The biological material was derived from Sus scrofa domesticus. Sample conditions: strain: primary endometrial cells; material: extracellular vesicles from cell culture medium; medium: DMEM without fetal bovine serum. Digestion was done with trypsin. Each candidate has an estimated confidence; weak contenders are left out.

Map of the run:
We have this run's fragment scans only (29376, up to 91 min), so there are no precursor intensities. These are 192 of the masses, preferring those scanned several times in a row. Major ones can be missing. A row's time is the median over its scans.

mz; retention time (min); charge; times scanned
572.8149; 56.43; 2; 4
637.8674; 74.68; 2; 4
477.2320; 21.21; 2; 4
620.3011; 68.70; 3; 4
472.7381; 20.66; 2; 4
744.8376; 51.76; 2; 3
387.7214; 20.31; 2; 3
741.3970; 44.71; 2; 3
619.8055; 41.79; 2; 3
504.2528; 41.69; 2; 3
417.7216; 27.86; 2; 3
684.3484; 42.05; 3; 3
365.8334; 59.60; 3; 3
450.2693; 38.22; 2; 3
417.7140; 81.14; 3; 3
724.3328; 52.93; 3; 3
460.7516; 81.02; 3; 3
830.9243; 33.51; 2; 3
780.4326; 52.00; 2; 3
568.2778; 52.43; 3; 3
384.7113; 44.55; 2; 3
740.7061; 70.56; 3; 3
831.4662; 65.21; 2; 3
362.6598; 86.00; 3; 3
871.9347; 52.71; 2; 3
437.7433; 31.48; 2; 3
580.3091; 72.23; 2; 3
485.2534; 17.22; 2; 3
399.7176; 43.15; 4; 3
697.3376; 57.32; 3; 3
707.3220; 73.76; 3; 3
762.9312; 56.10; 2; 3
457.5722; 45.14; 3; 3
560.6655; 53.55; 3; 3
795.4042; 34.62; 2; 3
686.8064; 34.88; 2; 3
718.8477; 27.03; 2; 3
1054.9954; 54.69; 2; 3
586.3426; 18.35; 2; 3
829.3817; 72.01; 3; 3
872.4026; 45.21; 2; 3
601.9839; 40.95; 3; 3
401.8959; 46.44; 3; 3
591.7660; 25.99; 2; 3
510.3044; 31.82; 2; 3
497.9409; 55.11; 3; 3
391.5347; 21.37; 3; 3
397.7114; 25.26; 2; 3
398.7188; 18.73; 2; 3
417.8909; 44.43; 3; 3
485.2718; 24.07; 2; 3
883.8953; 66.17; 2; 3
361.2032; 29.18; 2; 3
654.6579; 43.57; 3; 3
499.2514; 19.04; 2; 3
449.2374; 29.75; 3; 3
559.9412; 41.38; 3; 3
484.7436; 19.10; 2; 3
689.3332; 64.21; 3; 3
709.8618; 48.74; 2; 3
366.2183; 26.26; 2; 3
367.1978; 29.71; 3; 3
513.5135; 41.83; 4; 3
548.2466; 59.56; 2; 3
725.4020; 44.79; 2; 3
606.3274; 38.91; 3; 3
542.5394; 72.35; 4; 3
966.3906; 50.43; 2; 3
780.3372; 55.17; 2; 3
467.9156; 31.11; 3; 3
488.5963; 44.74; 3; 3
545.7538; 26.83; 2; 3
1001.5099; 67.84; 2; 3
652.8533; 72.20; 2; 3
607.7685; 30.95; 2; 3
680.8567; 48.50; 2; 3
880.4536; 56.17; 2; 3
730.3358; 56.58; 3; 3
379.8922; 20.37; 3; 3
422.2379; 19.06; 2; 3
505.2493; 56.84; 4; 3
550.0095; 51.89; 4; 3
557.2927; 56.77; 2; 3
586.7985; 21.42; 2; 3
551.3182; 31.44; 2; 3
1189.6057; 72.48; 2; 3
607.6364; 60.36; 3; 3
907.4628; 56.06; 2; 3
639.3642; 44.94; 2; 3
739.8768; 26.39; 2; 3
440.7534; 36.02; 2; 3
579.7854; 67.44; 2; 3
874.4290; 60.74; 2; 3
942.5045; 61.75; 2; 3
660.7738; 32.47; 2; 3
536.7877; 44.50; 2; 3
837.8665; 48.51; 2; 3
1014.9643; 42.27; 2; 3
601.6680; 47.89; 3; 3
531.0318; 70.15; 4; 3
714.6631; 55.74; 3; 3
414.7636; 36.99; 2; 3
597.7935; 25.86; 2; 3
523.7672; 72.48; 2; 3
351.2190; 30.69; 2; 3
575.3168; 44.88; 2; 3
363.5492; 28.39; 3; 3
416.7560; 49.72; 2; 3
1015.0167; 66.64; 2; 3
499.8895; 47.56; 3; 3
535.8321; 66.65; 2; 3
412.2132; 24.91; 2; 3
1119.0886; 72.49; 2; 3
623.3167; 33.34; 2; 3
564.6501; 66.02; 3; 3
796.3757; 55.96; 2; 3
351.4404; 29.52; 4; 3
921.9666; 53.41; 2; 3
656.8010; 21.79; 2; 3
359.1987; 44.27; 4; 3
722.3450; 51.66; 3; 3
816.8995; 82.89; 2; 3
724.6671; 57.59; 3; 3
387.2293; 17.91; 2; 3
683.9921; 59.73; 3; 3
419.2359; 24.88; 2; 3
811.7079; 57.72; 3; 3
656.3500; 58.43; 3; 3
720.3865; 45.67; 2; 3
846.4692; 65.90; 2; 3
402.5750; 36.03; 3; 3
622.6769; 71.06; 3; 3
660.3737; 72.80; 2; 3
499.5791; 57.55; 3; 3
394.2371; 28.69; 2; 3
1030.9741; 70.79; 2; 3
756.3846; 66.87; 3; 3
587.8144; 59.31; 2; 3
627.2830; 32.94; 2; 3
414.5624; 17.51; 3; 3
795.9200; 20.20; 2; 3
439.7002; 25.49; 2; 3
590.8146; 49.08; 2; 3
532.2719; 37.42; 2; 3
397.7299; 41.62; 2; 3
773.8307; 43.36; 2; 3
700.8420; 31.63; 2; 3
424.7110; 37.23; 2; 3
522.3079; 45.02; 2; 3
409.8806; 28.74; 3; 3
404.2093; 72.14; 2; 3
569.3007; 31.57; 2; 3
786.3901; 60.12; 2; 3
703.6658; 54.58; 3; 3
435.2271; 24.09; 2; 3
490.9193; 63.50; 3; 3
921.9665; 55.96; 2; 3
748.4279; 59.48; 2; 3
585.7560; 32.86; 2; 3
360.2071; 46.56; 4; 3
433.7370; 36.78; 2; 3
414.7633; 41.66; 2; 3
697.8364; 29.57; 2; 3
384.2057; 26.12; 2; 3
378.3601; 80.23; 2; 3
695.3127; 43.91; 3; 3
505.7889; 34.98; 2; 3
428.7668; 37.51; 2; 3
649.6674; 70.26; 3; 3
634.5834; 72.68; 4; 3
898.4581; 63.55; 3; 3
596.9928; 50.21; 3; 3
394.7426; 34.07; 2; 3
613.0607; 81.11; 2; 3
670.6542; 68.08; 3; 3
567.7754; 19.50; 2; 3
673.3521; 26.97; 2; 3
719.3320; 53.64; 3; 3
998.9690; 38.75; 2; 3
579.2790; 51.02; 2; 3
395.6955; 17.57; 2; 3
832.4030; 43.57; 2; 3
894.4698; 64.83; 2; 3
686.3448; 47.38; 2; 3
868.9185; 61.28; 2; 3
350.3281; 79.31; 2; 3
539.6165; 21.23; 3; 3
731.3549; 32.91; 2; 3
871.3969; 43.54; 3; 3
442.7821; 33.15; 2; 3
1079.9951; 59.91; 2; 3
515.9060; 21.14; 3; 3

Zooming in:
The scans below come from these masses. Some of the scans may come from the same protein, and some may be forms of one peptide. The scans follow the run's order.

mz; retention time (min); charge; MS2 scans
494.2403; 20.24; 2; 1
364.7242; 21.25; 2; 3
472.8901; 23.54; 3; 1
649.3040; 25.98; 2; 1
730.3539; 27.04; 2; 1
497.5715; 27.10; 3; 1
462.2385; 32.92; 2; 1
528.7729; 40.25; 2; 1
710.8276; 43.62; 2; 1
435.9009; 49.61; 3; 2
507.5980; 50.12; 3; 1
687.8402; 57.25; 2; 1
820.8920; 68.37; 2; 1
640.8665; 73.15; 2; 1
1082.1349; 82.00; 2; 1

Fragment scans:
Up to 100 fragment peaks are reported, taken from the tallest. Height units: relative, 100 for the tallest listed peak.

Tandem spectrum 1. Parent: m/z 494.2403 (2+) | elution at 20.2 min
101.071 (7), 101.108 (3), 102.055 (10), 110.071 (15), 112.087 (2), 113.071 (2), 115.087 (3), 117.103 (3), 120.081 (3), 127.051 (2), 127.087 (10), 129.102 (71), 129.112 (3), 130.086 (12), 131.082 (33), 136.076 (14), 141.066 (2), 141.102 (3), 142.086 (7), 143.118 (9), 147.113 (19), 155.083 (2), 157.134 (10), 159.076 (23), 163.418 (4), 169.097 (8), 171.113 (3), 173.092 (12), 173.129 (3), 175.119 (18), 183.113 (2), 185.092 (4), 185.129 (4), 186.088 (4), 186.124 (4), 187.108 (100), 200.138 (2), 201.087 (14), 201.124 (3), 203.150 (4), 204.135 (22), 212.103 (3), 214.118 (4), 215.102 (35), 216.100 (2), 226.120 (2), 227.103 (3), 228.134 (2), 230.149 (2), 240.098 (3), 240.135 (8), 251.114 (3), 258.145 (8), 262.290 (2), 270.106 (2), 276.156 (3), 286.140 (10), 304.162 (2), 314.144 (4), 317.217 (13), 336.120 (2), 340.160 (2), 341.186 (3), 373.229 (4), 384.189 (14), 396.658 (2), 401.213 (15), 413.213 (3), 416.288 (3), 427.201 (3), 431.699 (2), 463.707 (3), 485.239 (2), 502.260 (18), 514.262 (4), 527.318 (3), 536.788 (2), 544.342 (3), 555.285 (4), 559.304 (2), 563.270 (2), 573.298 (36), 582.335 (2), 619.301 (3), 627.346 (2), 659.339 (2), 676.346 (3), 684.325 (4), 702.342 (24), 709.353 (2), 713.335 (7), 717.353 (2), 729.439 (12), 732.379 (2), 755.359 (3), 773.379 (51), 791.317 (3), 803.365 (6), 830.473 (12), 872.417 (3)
Interpreted peaks: 175.119 = y1 +R; 304.162 = y2 +E; 401.213 = y3 +P; 502.260 = y4 +T; 573.298 = y5 +A; 702.342 = y6 +E; 773.379 = y7 +A; 215.102 = b2 +DV; 286.140 = b3 +A; 684.325 = b7; 384.189 = y3-NH3; 555.285 = y5-H2O; 187.108 = a2; 258.145 = a3; 485.239 = precursor-H2O^2+; 102.055 = immonium E; 112.087 = immonium R-NH3; 129.112 = immonium R
Proposed peptide: DVAEATPER (99%)
From: Isoamyl acetate-hydrolyzing esterase 1 homolog (IAH1, A0A4X1UDS8)

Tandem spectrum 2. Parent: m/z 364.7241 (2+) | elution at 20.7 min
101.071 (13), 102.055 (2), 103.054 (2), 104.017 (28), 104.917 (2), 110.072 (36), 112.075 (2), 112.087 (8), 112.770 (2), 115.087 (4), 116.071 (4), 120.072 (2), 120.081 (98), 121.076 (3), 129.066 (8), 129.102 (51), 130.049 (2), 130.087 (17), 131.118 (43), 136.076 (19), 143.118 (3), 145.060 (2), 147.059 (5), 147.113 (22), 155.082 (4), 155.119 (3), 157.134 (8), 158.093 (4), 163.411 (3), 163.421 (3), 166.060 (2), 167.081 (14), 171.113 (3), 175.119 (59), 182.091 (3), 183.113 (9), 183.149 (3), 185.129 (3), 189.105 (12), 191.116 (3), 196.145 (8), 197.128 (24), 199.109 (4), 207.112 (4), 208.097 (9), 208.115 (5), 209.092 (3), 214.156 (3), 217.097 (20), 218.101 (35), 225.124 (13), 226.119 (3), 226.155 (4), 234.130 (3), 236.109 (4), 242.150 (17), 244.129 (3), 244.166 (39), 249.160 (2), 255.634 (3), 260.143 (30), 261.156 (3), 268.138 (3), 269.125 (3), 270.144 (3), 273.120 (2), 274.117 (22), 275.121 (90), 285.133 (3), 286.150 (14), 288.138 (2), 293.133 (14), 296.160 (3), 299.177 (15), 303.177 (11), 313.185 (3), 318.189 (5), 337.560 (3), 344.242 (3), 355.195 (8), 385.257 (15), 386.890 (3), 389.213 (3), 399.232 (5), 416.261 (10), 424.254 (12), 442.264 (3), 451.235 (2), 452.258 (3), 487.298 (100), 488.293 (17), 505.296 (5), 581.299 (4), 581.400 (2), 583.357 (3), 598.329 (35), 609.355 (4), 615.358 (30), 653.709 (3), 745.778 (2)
Interpreted peaks: 175.119 = y1 +R; 303.177 = y3 +GA; 416.261 = y4 +L; 487.298 = y5 +A; 615.358 = y6 +Q; 242.150 = b2 +LQ; 313.185 = b3 +A; 158.093 = y1-NH3; 286.150 = y3-NH3; 399.232 = y4-NH3; 598.329 = y6-NH3; 225.124 = b2-NH3; 296.160 = b3-NH3; 214.156 = a2; 101.071 = immonium Q; 112.087 = immonium R-NH3
Proposed peptide: LQALGAR (60%) / LAGALQR (15%)

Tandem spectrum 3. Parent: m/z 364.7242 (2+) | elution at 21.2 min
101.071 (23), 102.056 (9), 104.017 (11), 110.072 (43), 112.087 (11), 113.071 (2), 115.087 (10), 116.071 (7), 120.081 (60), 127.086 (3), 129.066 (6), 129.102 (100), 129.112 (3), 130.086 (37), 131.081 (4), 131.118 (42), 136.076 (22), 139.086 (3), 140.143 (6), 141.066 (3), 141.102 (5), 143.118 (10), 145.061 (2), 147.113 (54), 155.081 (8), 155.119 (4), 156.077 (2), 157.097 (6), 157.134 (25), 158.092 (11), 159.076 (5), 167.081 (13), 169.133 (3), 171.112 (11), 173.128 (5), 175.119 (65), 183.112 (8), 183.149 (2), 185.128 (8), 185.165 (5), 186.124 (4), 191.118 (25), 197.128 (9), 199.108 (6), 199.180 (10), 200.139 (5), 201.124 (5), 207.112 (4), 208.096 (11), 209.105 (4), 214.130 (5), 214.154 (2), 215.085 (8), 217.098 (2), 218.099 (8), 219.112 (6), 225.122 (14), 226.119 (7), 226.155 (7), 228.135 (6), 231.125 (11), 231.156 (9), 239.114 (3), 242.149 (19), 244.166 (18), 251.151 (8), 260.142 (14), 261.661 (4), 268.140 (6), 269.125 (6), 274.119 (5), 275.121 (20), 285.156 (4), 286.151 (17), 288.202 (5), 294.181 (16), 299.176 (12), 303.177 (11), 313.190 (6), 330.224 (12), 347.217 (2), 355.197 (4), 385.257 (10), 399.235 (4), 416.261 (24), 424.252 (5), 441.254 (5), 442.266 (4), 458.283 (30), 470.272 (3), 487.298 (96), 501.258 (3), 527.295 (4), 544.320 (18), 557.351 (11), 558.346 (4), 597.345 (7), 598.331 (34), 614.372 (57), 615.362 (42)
Interpreted peaks: 175.119 = y1 +R; 303.177 = y2 +Q; 416.261 = y3 +L; 487.298 = y4 +A; 544.320 = y5 +G; 615.362 = y6 +A; 185.128 = b2 +LA; 242.149 = b3 +G; 313.190 = b4 +A; 158.092 = y1-NH3; 286.151 = y2-NH3; 399.235 = y3-NH3; 470.272 = y4-NH3; 527.295 = y5-NH3; 598.331 = y6-NH3; 157.134 = a2; 214.154 = a3; 101.071 = immonium Q; 112.087 = immonium R-NH3; 129.112 = immonium R
Proposed peptide: LAGALQR (90%) / LAGAQLR (5%)
From: Dynein heavy chain domain-containing protein 1 (A0A8D0V6T0)

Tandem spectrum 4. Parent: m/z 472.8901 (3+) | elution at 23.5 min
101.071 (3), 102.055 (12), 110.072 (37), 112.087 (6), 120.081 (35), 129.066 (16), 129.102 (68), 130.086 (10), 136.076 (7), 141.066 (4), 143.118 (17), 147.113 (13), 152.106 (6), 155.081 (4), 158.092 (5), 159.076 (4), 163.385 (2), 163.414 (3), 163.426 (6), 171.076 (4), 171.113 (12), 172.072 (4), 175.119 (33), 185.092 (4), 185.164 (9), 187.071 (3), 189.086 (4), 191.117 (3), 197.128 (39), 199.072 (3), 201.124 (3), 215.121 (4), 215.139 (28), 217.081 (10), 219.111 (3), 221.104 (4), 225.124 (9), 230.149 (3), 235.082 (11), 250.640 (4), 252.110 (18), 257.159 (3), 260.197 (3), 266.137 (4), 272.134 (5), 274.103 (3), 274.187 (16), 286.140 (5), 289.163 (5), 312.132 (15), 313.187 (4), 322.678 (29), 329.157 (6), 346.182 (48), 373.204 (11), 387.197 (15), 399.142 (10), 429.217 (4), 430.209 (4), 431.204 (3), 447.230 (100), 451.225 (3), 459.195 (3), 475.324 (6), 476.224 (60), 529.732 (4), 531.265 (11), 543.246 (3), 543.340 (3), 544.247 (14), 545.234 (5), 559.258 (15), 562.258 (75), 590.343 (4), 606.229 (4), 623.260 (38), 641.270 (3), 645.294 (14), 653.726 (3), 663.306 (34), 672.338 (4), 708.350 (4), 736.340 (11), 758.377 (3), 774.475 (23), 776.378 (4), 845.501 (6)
Interpreted peaks: 175.119 = y1 +R; 289.163 = y2 +N; 346.182 = y3 +G; 447.230 = y4 +T; 562.258 = y5 +D; 663.306 = y6 +T; 641.270 = b5; 158.092 = y1-NH3; 272.134 = y2-NH3; 329.157 = y3-NH3; 429.217 = y4-H2O; 430.209 = y4-NH3; 544.247 = y5-H2O; 545.234 = y5-NH3; 645.294 = y6-H2O; 758.377 = y7-H2O; 225.124 = b2-H2O; 476.224 = b4-H2O; 623.260 = b5-H2O; 312.132 = b5-H2O^2+; 736.340 = b6-H2O; 102.055 = a1; 215.139 = a2; 141.066 = int. TG-H2O; 159.076 = int. TG; 172.072 = int. GN; 189.086 = int. TD-CO; 199.072 = int. TD-H2O; 217.081 = int. TD; 252.110 = int. NH; 274.103 = int. DTG; 399.142 = int. NHM(+15.99); 110.072 = immonium H; 112.087 = immonium R-NH3
Proposed peptide: ELNHM(+15.99)LTDTGNR (99%)
From: Protein S100 (A0A8D1LQ22)

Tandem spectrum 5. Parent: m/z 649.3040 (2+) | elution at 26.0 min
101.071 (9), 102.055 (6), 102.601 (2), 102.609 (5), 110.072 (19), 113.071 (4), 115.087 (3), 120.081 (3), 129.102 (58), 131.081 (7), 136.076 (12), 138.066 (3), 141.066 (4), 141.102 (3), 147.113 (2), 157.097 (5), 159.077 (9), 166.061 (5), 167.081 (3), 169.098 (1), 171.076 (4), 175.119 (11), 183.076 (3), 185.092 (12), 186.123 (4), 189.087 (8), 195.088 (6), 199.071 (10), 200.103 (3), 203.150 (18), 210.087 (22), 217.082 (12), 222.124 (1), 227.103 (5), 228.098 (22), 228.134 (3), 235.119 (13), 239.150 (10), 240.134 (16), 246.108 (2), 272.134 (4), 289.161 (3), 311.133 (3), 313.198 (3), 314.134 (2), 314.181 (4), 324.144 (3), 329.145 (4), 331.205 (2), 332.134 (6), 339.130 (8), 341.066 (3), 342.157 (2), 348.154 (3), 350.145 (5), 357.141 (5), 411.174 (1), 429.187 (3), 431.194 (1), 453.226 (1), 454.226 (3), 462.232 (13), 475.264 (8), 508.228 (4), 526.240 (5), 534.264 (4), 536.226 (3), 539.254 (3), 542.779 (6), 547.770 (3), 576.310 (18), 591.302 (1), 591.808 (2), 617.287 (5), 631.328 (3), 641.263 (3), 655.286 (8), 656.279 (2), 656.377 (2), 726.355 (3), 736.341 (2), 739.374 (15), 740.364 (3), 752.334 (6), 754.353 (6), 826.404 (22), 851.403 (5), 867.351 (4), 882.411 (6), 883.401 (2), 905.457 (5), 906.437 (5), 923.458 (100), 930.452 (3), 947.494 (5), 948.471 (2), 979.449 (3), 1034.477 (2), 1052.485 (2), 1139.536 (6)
Interpreted peaks: 175.119 = y1 +R; 289.161 = y2 +N; 475.264 = y4 +SV; 576.310 = y5 +T; 739.374 = y6 +Y; 826.404 = y7 +S; 923.458 = y8 +P; 462.232 = y8^2+; 1139.536 = y10 +SE; 159.077 = b2 +GT; 246.108 = b3 +S; 272.134 = y2-NH3; 906.437 = y8-NH3; 453.226 = y8-H2O^2+; 141.066 = b2-H2O; 228.098 = b3-H2O; 357.141 = b4-H2O; 131.081 = a2; 314.134 = int. SEP; 348.154 = int. PSY; 102.055 = immonium E; 136.076 = immonium Y
Proposed peptide: GTSEPSYTSVNR (99%)
From: Uroplakin-3a isoform 1 (A0A480H9C8)

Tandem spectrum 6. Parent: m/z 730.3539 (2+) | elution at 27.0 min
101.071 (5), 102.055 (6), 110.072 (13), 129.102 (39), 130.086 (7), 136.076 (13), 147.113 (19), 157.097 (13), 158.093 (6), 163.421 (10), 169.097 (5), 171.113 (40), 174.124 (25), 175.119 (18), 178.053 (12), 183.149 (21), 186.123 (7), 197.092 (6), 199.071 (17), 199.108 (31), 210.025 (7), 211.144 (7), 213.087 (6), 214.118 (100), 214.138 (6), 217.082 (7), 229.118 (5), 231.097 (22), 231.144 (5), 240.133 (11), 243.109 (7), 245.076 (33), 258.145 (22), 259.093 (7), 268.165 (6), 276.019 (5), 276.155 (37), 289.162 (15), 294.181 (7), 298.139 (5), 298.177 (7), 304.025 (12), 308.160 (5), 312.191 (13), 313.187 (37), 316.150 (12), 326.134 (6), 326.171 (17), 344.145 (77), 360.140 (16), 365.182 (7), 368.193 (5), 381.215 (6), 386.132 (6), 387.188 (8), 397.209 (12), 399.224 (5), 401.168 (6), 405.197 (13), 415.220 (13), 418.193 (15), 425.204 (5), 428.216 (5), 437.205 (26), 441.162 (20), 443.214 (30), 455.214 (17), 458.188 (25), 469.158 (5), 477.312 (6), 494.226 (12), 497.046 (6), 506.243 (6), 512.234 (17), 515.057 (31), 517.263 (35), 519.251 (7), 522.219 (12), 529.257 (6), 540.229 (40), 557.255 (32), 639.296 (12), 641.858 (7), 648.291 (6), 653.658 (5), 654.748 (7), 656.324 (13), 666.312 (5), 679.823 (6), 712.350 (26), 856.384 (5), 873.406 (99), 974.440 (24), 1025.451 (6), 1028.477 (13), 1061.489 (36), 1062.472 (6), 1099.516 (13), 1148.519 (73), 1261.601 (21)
Interpreted peaks: 175.119 = y1 +R; 289.162 = y3 +GG; 519.251 = y5 +TE; 648.291 = y6 +E; 873.406 = y8 +PQ; 437.205 = y8^2+; 1061.489 = y10 +ST; 1148.519 = y11 +S; 1261.601 = y12 +L; 199.108 = b2 +TP; 312.191 = b3 +L; 399.224 = b4 +S; 158.093 = y1-NH3; 856.384 = y8-NH3; 294.181 = b3-H2O; 381.215 = b4-H2O; 171.113 = a2; 298.177 = int. PLS; 360.140 = int. ETE; 101.071 = immonium Q; 102.055 = immonium E
Proposed peptide: TPLSSTPQETEGGR (99%)
From: Uroplakin-3a isoform 1 (A0A480H9C8)

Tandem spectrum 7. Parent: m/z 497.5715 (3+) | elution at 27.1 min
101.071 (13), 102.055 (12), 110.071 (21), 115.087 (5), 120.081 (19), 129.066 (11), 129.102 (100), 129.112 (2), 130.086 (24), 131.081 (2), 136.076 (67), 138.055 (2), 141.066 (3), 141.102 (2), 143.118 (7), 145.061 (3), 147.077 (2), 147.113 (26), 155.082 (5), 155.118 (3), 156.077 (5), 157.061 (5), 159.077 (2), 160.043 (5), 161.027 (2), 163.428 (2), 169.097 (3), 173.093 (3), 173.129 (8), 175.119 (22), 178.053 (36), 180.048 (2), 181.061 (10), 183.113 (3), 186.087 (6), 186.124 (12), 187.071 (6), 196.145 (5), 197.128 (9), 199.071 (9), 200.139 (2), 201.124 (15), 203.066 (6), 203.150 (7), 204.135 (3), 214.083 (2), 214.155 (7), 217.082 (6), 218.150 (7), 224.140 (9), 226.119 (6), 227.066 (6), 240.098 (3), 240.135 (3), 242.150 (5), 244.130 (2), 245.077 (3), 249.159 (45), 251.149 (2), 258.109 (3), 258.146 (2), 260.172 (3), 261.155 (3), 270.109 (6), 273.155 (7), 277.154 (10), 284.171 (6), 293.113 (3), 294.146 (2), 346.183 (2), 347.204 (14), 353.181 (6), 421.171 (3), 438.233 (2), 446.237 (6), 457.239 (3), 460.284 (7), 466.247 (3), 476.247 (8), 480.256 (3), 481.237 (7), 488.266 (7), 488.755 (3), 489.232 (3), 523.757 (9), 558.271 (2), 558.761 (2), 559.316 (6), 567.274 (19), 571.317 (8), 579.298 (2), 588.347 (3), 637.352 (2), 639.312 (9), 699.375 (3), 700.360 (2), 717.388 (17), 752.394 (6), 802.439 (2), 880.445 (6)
Interpreted peaks: 147.113 = y1 +K; 218.150 = y2 +A; 446.237 = y4 +NN; 559.316 = y5 +L; 802.439 = y7 +DK; 466.247 = y8^2+ +E; 523.757 = y9^2+ +D; 567.274 = y10^2+ +S; 245.077 = b2 +ED; 129.102 = y1-H2O; 130.086 = y1-NH3; 200.139 = y2-H2O; 201.124 = y2-NH3; 457.239 = y8-H2O^2+; 558.271 = y10-H2O^2+; 558.761 = y10-NH3^2+; 227.066 = b2-H2O; 102.055 = a1; 217.082 = a2
Proposed peptide: EDLSDEDKLNNAK (99%)
From: Plastin 1 (PLS1, A0A8D1XIS4)

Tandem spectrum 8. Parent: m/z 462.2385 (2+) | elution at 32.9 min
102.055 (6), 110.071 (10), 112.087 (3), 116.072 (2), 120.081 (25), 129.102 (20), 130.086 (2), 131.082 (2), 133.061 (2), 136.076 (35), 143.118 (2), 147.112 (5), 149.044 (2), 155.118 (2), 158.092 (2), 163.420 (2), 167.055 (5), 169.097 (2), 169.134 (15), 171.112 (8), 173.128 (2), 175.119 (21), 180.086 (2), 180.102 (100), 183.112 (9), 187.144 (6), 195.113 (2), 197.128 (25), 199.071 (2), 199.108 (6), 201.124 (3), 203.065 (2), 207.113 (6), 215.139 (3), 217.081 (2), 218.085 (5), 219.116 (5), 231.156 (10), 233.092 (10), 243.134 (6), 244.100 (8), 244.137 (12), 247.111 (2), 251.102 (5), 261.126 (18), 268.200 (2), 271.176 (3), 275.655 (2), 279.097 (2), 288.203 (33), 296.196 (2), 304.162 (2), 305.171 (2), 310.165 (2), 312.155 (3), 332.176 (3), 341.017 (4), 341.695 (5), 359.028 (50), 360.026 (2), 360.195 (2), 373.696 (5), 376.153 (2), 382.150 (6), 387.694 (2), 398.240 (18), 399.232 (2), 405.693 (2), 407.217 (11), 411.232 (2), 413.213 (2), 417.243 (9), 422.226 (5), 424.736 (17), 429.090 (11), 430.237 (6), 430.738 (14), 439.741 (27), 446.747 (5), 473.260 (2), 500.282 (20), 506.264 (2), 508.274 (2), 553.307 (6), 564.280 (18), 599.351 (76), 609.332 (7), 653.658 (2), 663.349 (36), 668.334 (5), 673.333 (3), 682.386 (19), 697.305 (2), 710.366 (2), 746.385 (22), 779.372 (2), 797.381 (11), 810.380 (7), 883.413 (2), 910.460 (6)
Interpreted peaks: 175.119 = y1 +R; 288.203 = y2 +I; 417.243 = y3 +E; 564.280 = y4 +M(+15.99); 663.349 = y5 +V; 332.176 = y5^2+; 810.380 = y6 +M(+15.99); 405.693 = y6^2+; 261.126 = b2 +LM(+15.99); 360.195 = b3 +V; 158.092 = y1-NH3; 271.176 = y2-NH3; 399.232 = y3-H2O; 500.282 = y4-CH4SO; 599.351 = y5-CH4SO; 746.385 = y6-CH4SO; 373.696 = y6-CH4SO^2+; 197.128 = b2-CH4SO; 296.196 = b3-CH4SO; 430.237 = precursor-CH4SO^2+; 102.055 = immonium E; 112.087 = immonium R-NH3
Proposed peptide: LM(+15.99)VM(+15.99)EIR (99%)
From: Proteasome activator complex subunit 1 (PSME1, Q64L94)
Another precursor seems to contribute: YDPTIEDSYRK, charge 3, m/z 462.89; its peaks: 147.112 = y1; 279.097 = b2; 376.153 = b3; 553.307 = y4; 668.334 = y5; 797.381 = y6; 910.460 = y7

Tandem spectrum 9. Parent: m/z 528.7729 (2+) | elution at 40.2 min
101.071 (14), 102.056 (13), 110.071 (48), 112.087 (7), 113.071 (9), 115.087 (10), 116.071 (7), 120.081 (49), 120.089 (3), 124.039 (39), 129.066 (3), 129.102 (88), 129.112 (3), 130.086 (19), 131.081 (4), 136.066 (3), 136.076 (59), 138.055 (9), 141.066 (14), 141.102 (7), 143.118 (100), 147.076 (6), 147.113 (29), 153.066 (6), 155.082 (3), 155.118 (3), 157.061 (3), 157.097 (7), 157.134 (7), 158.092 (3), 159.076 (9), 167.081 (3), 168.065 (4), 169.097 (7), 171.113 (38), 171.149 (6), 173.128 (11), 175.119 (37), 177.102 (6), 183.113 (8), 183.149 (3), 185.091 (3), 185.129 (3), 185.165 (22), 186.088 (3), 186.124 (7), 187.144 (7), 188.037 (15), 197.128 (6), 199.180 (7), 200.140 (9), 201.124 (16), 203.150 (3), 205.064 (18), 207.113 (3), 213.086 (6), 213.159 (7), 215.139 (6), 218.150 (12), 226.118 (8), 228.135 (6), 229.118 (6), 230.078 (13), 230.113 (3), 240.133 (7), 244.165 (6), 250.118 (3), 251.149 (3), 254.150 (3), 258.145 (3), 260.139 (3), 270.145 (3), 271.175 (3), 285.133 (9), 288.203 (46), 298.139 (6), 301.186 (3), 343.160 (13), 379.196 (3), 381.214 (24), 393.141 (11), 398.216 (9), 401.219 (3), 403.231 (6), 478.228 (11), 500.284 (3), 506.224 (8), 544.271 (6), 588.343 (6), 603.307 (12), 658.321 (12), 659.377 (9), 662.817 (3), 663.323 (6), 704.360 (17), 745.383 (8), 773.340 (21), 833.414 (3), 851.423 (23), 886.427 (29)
Interpreted peaks: 147.113 = y1 +K; 218.150 = y2 +A; 381.214 = y3 +Y; 544.271 = y4 +Y; 658.321 = y5 +N; 773.340 = y6 +D; 886.427 = y7 +L; 171.113 = b2 +AV; 129.102 = y1-H2O; 130.086 = y1-NH3; 200.140 = y2-H2O; 201.124 = y2-NH3; 143.118 = a2; 343.160 = int. LDN; 393.141 = int. DNY; 506.224 = int. LDNY; 136.076 = immonium Y
Proposed peptide: AVLDNYYAK (99%)
From: N-acetyllactosaminide alpha-1,3-galactosyltransferase (GGTA1, P50127)

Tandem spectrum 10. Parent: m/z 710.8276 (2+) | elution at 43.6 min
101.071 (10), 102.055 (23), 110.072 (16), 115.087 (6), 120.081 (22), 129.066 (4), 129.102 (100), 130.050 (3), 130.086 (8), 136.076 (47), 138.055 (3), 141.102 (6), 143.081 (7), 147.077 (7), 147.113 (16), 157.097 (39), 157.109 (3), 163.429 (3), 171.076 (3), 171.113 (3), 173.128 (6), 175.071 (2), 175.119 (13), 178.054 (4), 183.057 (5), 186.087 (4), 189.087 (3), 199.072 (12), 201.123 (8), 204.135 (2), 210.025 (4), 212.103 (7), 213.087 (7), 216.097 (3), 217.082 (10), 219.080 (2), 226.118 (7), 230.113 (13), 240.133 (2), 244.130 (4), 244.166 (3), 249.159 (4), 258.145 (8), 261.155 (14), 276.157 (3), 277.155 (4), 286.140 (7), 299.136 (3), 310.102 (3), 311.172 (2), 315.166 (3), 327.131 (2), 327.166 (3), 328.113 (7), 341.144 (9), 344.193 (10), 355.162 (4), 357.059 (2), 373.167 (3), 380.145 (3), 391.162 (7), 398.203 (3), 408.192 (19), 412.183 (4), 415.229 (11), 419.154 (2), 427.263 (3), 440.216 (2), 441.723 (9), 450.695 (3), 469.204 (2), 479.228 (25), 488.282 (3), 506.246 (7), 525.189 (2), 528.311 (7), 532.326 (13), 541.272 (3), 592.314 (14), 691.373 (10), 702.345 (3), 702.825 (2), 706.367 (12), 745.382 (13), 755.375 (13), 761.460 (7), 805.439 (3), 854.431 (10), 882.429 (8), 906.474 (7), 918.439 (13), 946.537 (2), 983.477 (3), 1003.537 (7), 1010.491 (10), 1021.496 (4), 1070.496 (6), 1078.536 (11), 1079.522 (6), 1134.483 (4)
Interpreted peaks: 147.113 = y1 +K; 261.155 = y2 +N; 408.192 = y3 +M(+15.99); 479.228 = y4 +A; 592.314 = y5 +L; 755.375 = y6 +Y; 918.439 = y7 +Y; 157.097 = b2 +GV; 286.140 = b3 +E; 373.167 = b4 +S; 130.086 = y1-NH3; 244.130 = y2-NH3; 344.193 = y3-CH4SO; 391.162 = y3-NH3; 415.229 = y4-CH4SO; 528.311 = y5-CH4SO; 691.373 = y6-CH4SO; 983.477 = y8-CH4SO; 355.162 = b4-H2O; 129.102 = a2; 258.145 = a3; 189.087 = int. ES-CO; 199.072 = int. ES-H2O; 217.082 = int. ES; 219.080 = int. AM(+15.99); 249.159 = int. YL-CO; 277.155 = int. YL; 299.136 = int. YY-CO; 327.131 = int. YY; 380.145 = int. SEY; 440.216 = int. YYL; 102.055 = immonium E; 136.076 = immonium Y
Proposed peptide: GVESEYYLAM(+15.99)NK selected as M+1 (99%)
From: Fibroblast growth factor (FGF7, A0A287A969)

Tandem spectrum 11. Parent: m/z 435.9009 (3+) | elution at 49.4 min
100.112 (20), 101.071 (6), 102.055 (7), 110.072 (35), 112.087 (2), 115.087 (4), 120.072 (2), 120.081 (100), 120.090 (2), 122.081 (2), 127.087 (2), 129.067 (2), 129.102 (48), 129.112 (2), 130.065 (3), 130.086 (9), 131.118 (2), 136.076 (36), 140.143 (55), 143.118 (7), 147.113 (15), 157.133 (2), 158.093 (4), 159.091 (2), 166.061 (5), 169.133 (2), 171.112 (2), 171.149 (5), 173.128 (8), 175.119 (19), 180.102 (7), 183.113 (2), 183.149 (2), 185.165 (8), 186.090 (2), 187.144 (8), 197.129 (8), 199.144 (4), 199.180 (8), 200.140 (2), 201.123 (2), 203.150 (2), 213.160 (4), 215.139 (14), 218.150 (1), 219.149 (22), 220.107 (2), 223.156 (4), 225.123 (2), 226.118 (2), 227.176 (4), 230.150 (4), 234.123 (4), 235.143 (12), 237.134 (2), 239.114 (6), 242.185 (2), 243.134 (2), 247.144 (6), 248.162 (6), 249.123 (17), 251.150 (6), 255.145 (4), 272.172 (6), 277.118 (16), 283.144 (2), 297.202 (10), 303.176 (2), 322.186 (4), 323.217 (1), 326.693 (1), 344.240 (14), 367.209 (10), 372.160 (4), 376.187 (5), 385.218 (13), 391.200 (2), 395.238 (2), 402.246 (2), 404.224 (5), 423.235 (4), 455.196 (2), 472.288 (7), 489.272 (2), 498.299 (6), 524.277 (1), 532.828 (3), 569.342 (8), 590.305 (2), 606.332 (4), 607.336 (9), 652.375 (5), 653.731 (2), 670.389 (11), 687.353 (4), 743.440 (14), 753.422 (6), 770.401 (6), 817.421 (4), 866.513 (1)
Interpreted peaks: 147.113 = y1 +K; 248.162 = y2 +T; 385.218 = y3 +H; 498.299 = y4 +L; 569.342 = y5 +A; 670.389 = y6 +T; 817.421 = y7 +M(+15.99); 247.144 = b2 +VF; 376.187 = b3 +E; 489.272 = b4 +L; 129.102 = y1-H2O; 130.086 = y1-NH3; 230.150 = y2-H2O; 367.209 = y3-H2O; 652.375 = y6-H2O; 326.693 = y6-H2O^2+; 753.422 = y7-CH4SO; 866.513 = y8-CH4SO; 219.149 = a2; 322.186 = int. ALH; 423.235 = int. TALH; 102.055 = immonium E; 110.072 = immonium H; 120.081 = immonium F
Proposed peptide: VFELM(+15.99)TALHTK (99%)
From: Proteasome activator complex subunit 1 (PSME1, Q64L94)

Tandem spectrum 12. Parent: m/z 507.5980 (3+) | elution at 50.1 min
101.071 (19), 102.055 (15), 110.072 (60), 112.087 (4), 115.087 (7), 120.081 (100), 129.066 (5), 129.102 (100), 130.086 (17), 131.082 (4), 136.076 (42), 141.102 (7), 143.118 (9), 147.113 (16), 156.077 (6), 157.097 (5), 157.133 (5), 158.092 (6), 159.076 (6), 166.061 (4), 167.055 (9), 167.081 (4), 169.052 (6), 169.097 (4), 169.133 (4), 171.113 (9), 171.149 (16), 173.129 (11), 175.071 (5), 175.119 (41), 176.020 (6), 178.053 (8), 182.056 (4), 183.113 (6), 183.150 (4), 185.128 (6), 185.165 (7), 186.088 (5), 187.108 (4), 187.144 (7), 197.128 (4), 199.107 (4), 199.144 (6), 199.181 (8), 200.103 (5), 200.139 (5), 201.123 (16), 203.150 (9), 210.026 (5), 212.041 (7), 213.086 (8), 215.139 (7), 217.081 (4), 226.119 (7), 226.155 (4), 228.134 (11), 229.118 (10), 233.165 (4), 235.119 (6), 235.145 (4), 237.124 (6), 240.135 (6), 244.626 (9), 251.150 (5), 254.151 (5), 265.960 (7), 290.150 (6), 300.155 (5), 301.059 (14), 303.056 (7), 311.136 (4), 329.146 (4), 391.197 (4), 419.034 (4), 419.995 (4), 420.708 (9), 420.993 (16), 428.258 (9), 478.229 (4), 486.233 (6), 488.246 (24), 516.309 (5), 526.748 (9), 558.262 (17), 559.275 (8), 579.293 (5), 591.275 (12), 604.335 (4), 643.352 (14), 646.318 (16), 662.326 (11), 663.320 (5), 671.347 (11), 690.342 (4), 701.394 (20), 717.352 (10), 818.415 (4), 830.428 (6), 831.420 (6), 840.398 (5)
Interpreted peaks: no ion series assigned
Proposed peptide: unassigned

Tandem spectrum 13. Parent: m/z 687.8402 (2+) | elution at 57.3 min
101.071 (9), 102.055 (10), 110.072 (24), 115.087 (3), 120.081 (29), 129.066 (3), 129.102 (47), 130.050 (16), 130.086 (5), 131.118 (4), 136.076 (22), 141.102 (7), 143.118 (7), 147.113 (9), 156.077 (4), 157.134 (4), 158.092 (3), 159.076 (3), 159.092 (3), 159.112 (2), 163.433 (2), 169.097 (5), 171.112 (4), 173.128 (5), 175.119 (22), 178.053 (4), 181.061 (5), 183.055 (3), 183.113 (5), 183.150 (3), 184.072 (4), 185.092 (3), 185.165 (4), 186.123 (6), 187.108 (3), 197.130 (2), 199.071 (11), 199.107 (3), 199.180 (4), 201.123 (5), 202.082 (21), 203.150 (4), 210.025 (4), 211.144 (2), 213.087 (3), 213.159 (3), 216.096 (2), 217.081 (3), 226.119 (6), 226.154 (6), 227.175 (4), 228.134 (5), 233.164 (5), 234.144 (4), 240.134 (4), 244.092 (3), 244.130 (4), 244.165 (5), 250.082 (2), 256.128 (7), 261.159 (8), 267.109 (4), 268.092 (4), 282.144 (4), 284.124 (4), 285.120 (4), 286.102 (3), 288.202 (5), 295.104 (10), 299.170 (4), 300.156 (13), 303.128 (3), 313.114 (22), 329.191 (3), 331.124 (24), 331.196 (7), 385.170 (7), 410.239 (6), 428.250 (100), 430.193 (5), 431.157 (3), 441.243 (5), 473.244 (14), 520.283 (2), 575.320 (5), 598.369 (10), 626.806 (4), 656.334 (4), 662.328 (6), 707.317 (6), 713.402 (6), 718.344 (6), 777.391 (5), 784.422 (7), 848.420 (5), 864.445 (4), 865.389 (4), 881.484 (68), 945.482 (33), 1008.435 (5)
Interpreted peaks: 175.119 = y1 +R; 288.202 = y2 +L; 777.391 = y6; 945.482 = y8 +PA; 473.244 = y8^2+; 130.050 = b1 +(+42.01)-S; 217.081 = b2 +S; 331.124 = b3 +N; 430.193 = b4 +V; 158.092 = y1-NH3; 598.369 = y5-CH4SO; 881.484 = y8-CH4SO; 441.243 = y8-CH4SO^2+; 199.071 = b2-H2O; 313.114 = b3-H2O; 102.055 = a1; 303.128 = a3; 284.124 = int. PAD; 431.157 = int. PADM(+15.99)
Proposed peptide: (+42.01)-SSNVPADM(+15.99)INLR (99%)
From: Ubiquitin-like protein (UBL3, A0A287B7A4)

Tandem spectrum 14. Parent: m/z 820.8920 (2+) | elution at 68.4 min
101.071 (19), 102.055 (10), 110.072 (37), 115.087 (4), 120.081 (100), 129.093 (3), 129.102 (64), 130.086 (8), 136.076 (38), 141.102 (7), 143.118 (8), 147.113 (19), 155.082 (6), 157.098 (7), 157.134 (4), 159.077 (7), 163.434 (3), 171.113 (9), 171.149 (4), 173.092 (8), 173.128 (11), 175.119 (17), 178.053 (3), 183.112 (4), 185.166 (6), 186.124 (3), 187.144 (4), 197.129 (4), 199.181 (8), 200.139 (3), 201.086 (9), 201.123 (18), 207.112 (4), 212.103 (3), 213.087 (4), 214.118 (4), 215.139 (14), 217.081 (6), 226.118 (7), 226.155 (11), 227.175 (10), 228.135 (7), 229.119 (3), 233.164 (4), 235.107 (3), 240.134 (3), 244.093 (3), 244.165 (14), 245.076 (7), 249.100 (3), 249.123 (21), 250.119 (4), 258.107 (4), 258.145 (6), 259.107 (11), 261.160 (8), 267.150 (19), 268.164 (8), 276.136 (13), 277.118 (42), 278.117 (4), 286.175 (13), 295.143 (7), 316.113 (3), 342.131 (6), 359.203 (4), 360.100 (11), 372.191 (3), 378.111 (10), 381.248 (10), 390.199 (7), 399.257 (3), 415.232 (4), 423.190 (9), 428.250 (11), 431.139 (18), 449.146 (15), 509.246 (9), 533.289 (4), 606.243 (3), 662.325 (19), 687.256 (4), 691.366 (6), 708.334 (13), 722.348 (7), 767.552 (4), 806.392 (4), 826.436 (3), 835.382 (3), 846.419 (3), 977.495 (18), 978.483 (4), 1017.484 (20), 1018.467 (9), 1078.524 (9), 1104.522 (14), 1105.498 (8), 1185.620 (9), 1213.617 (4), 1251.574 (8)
Interpreted peaks: 147.113 = y1 +K; 533.289 = y5; 691.366 = y7 +SA; 806.392 = y8 +D; 1017.484 = y10 +PN; 509.246 = y10^2+; 1104.522 = y11 +S; 1251.574 = y12 +F; 277.118 = b2 +EF; 390.199 = b3 +L; 835.382 = b7; 129.102 = y1-H2O; 130.086 = y1-NH3; 200.139 = y2-H2O; 201.123 = y2-NH3; 428.250 = y4-H2O; 259.107 = b2-H2O; 372.191 = b3-H2O; 102.055 = a1; 249.123 = a2; 120.081 = immonium F
Proposed peptide: EFLFSPNDSASDIAK (99%)
From: Ubiquitin-like protein (UBL3, A0A287B7A4)

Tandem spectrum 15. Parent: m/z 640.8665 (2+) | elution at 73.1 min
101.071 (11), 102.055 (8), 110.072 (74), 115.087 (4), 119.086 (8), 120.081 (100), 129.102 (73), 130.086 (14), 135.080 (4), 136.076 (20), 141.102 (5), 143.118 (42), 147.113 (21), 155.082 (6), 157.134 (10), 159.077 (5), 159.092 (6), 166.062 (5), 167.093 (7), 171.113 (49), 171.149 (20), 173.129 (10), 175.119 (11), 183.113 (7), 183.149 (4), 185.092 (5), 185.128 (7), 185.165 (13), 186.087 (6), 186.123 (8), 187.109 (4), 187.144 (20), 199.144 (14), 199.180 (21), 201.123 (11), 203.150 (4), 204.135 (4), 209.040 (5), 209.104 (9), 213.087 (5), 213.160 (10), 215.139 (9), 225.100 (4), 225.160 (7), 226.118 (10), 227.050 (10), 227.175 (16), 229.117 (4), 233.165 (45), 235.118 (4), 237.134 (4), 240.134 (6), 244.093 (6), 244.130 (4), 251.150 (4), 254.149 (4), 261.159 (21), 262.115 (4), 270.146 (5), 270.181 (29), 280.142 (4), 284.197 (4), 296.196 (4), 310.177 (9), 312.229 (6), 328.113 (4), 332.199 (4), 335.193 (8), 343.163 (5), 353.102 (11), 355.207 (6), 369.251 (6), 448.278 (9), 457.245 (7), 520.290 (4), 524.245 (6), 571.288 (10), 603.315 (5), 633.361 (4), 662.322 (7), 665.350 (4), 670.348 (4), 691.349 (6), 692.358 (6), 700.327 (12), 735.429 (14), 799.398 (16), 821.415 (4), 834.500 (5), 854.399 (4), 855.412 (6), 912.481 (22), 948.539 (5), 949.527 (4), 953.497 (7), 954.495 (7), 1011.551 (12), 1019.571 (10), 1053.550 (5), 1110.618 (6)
Interpreted peaks: 147.113 = y1 +K; 310.177 = y2 +Y; 457.245 = y3 +F; 571.288 = y4 +N; 700.327 = y5 +E; 799.398 = y6 +V; 912.481 = y7 +L; 1011.551 = y8 +V; 1110.618 = y9 +V; 171.113 = b2 +AV; 270.181 = b3 +V; 369.251 = b4 +V; 129.102 = y1-H2O; 130.086 = y1-NH3; 143.118 = a2; 312.229 = int. VVL; 343.163 = int. VEN; 102.055 = immonium E; 120.081 = immonium F; 136.076 = immonium Y
Proposed peptide: AVVVLVENFYK (99%)
From: Protein S100 (A0A8D1LQ22)

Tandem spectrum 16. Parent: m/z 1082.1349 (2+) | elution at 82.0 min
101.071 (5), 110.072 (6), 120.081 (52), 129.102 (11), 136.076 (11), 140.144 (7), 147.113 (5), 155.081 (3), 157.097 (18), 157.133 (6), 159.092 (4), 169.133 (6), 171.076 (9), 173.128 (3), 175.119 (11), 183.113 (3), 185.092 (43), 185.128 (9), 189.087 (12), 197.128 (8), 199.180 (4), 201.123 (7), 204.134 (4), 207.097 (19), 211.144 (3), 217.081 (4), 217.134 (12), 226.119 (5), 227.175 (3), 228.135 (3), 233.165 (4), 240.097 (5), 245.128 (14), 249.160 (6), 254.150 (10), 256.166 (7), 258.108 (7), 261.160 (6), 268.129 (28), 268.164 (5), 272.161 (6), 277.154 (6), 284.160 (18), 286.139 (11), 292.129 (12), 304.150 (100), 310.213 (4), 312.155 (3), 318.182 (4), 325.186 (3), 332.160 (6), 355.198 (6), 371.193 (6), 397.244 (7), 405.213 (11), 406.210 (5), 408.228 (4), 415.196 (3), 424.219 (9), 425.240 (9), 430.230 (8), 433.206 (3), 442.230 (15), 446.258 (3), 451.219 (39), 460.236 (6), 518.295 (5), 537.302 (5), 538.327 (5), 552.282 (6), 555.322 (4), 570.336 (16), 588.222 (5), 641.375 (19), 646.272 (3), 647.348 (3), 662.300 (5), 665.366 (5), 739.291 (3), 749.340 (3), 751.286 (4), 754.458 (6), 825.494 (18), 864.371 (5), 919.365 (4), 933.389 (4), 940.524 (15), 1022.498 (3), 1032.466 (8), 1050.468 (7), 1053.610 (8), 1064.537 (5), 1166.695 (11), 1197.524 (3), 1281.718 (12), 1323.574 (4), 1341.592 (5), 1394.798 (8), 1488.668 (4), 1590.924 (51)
Interpreted peaks: 175.119 = y1 +R; 570.336 = y5; 641.375 = y6 +A; 754.458 = y7 +I; 825.494 = y8 +A; 940.524 = y9 +D; 1053.610 = y10 +I; 1166.695 = y11 +L; 1281.718 = y12 +D; 1394.798 = y13 +L; 1590.924 = y15 +PV; 185.128 = b2 +AI; 272.161 = b3 +S; 460.236 = b5 +TS; 254.150 = b3-H2O; 355.198 = b4-H2O; 442.230 = b5-H2O; 157.133 = a2; 256.166 = int. AIA; 310.213 = int. LPV; 371.193 = int. DAIA; 397.244 = int. SLPV; 425.240 = int. PVLD; 538.327 = int. PVLDL
Proposed peptide: AISTSLPVLDLIDAIAPNAIR (90%)
From: Plastin 1 (PLS1, A0A8D1XIS4)

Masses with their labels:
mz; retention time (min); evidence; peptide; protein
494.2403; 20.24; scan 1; DVAEATPER; IAH1
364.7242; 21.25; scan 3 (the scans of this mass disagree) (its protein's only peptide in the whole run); LAGALQR; Dynein heavy chain domain-containing protein 1 (A0A8D0V6T0) (rests on one peptide)
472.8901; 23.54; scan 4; ELNHM(+15.99)LTDTGNR; Protein S100 (A0A8D1LQ22)
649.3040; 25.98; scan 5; GTSEPSYTSVNR; Uroplakin-3a isoform 1 (A0A480H9C8)
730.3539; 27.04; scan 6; TPLSSTPQETEGGR; Uroplakin-3a isoform 1 (A0A480H9C8)
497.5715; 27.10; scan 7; EDLSDEDKLNNAK; PLS1
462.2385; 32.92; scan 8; LM(+15.99)VM(+15.99)EIR; PSME1
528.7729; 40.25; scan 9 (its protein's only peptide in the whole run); AVLDNYYAK; GGTA1 (rests on one peptide)
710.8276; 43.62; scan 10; GVESEYYLAM(+15.99)NK selected as M+1; FGF7
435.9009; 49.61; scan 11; VFELM(+15.99)TALHTK; PSME1
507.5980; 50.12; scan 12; unlabelled; -
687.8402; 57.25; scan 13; (+42.01)-SSNVPADM(+15.99)INLR; UBL3
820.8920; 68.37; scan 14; EFLFSPNDSASDIAK; UBL3
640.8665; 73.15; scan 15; AVVVLVENFYK; Protein S100 (A0A8D1LQ22)
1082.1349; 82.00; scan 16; AISTSLPVLDLIDAIAPNAIR; PLS1

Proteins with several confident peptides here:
- Scans 4 and 15: 2 peptides of Protein S100 (A0A8D1LQ22). These scans cover residues 11-21 and 45-56 of its 103 residues.
- Scans 5 and 6: 2 peptides of Uroplakin-3a isoform 1 (A0A480H9C8). These scans cover residues 83-96 and 258-269 of its 285 residues.
- Scans 7 and 16: 2 peptides of Plastin 1 (PLS1, A0A8D1XIS4). These scans cover residues 554-574 and 581-593 of its 637 residues.
- Scans 8 and 11: 2 peptides of Proteasome activator complex subunit 1 (PSME1, Q64L94). These scans cover residues 156-166 and 214-220 of its 249 residues.
- Scans 13 and 14: 2 peptides of Ubiquitin-like protein (UBL3, A0A287B7A4). These scans cover residues 2-13 and 23-37 of its 117 residues.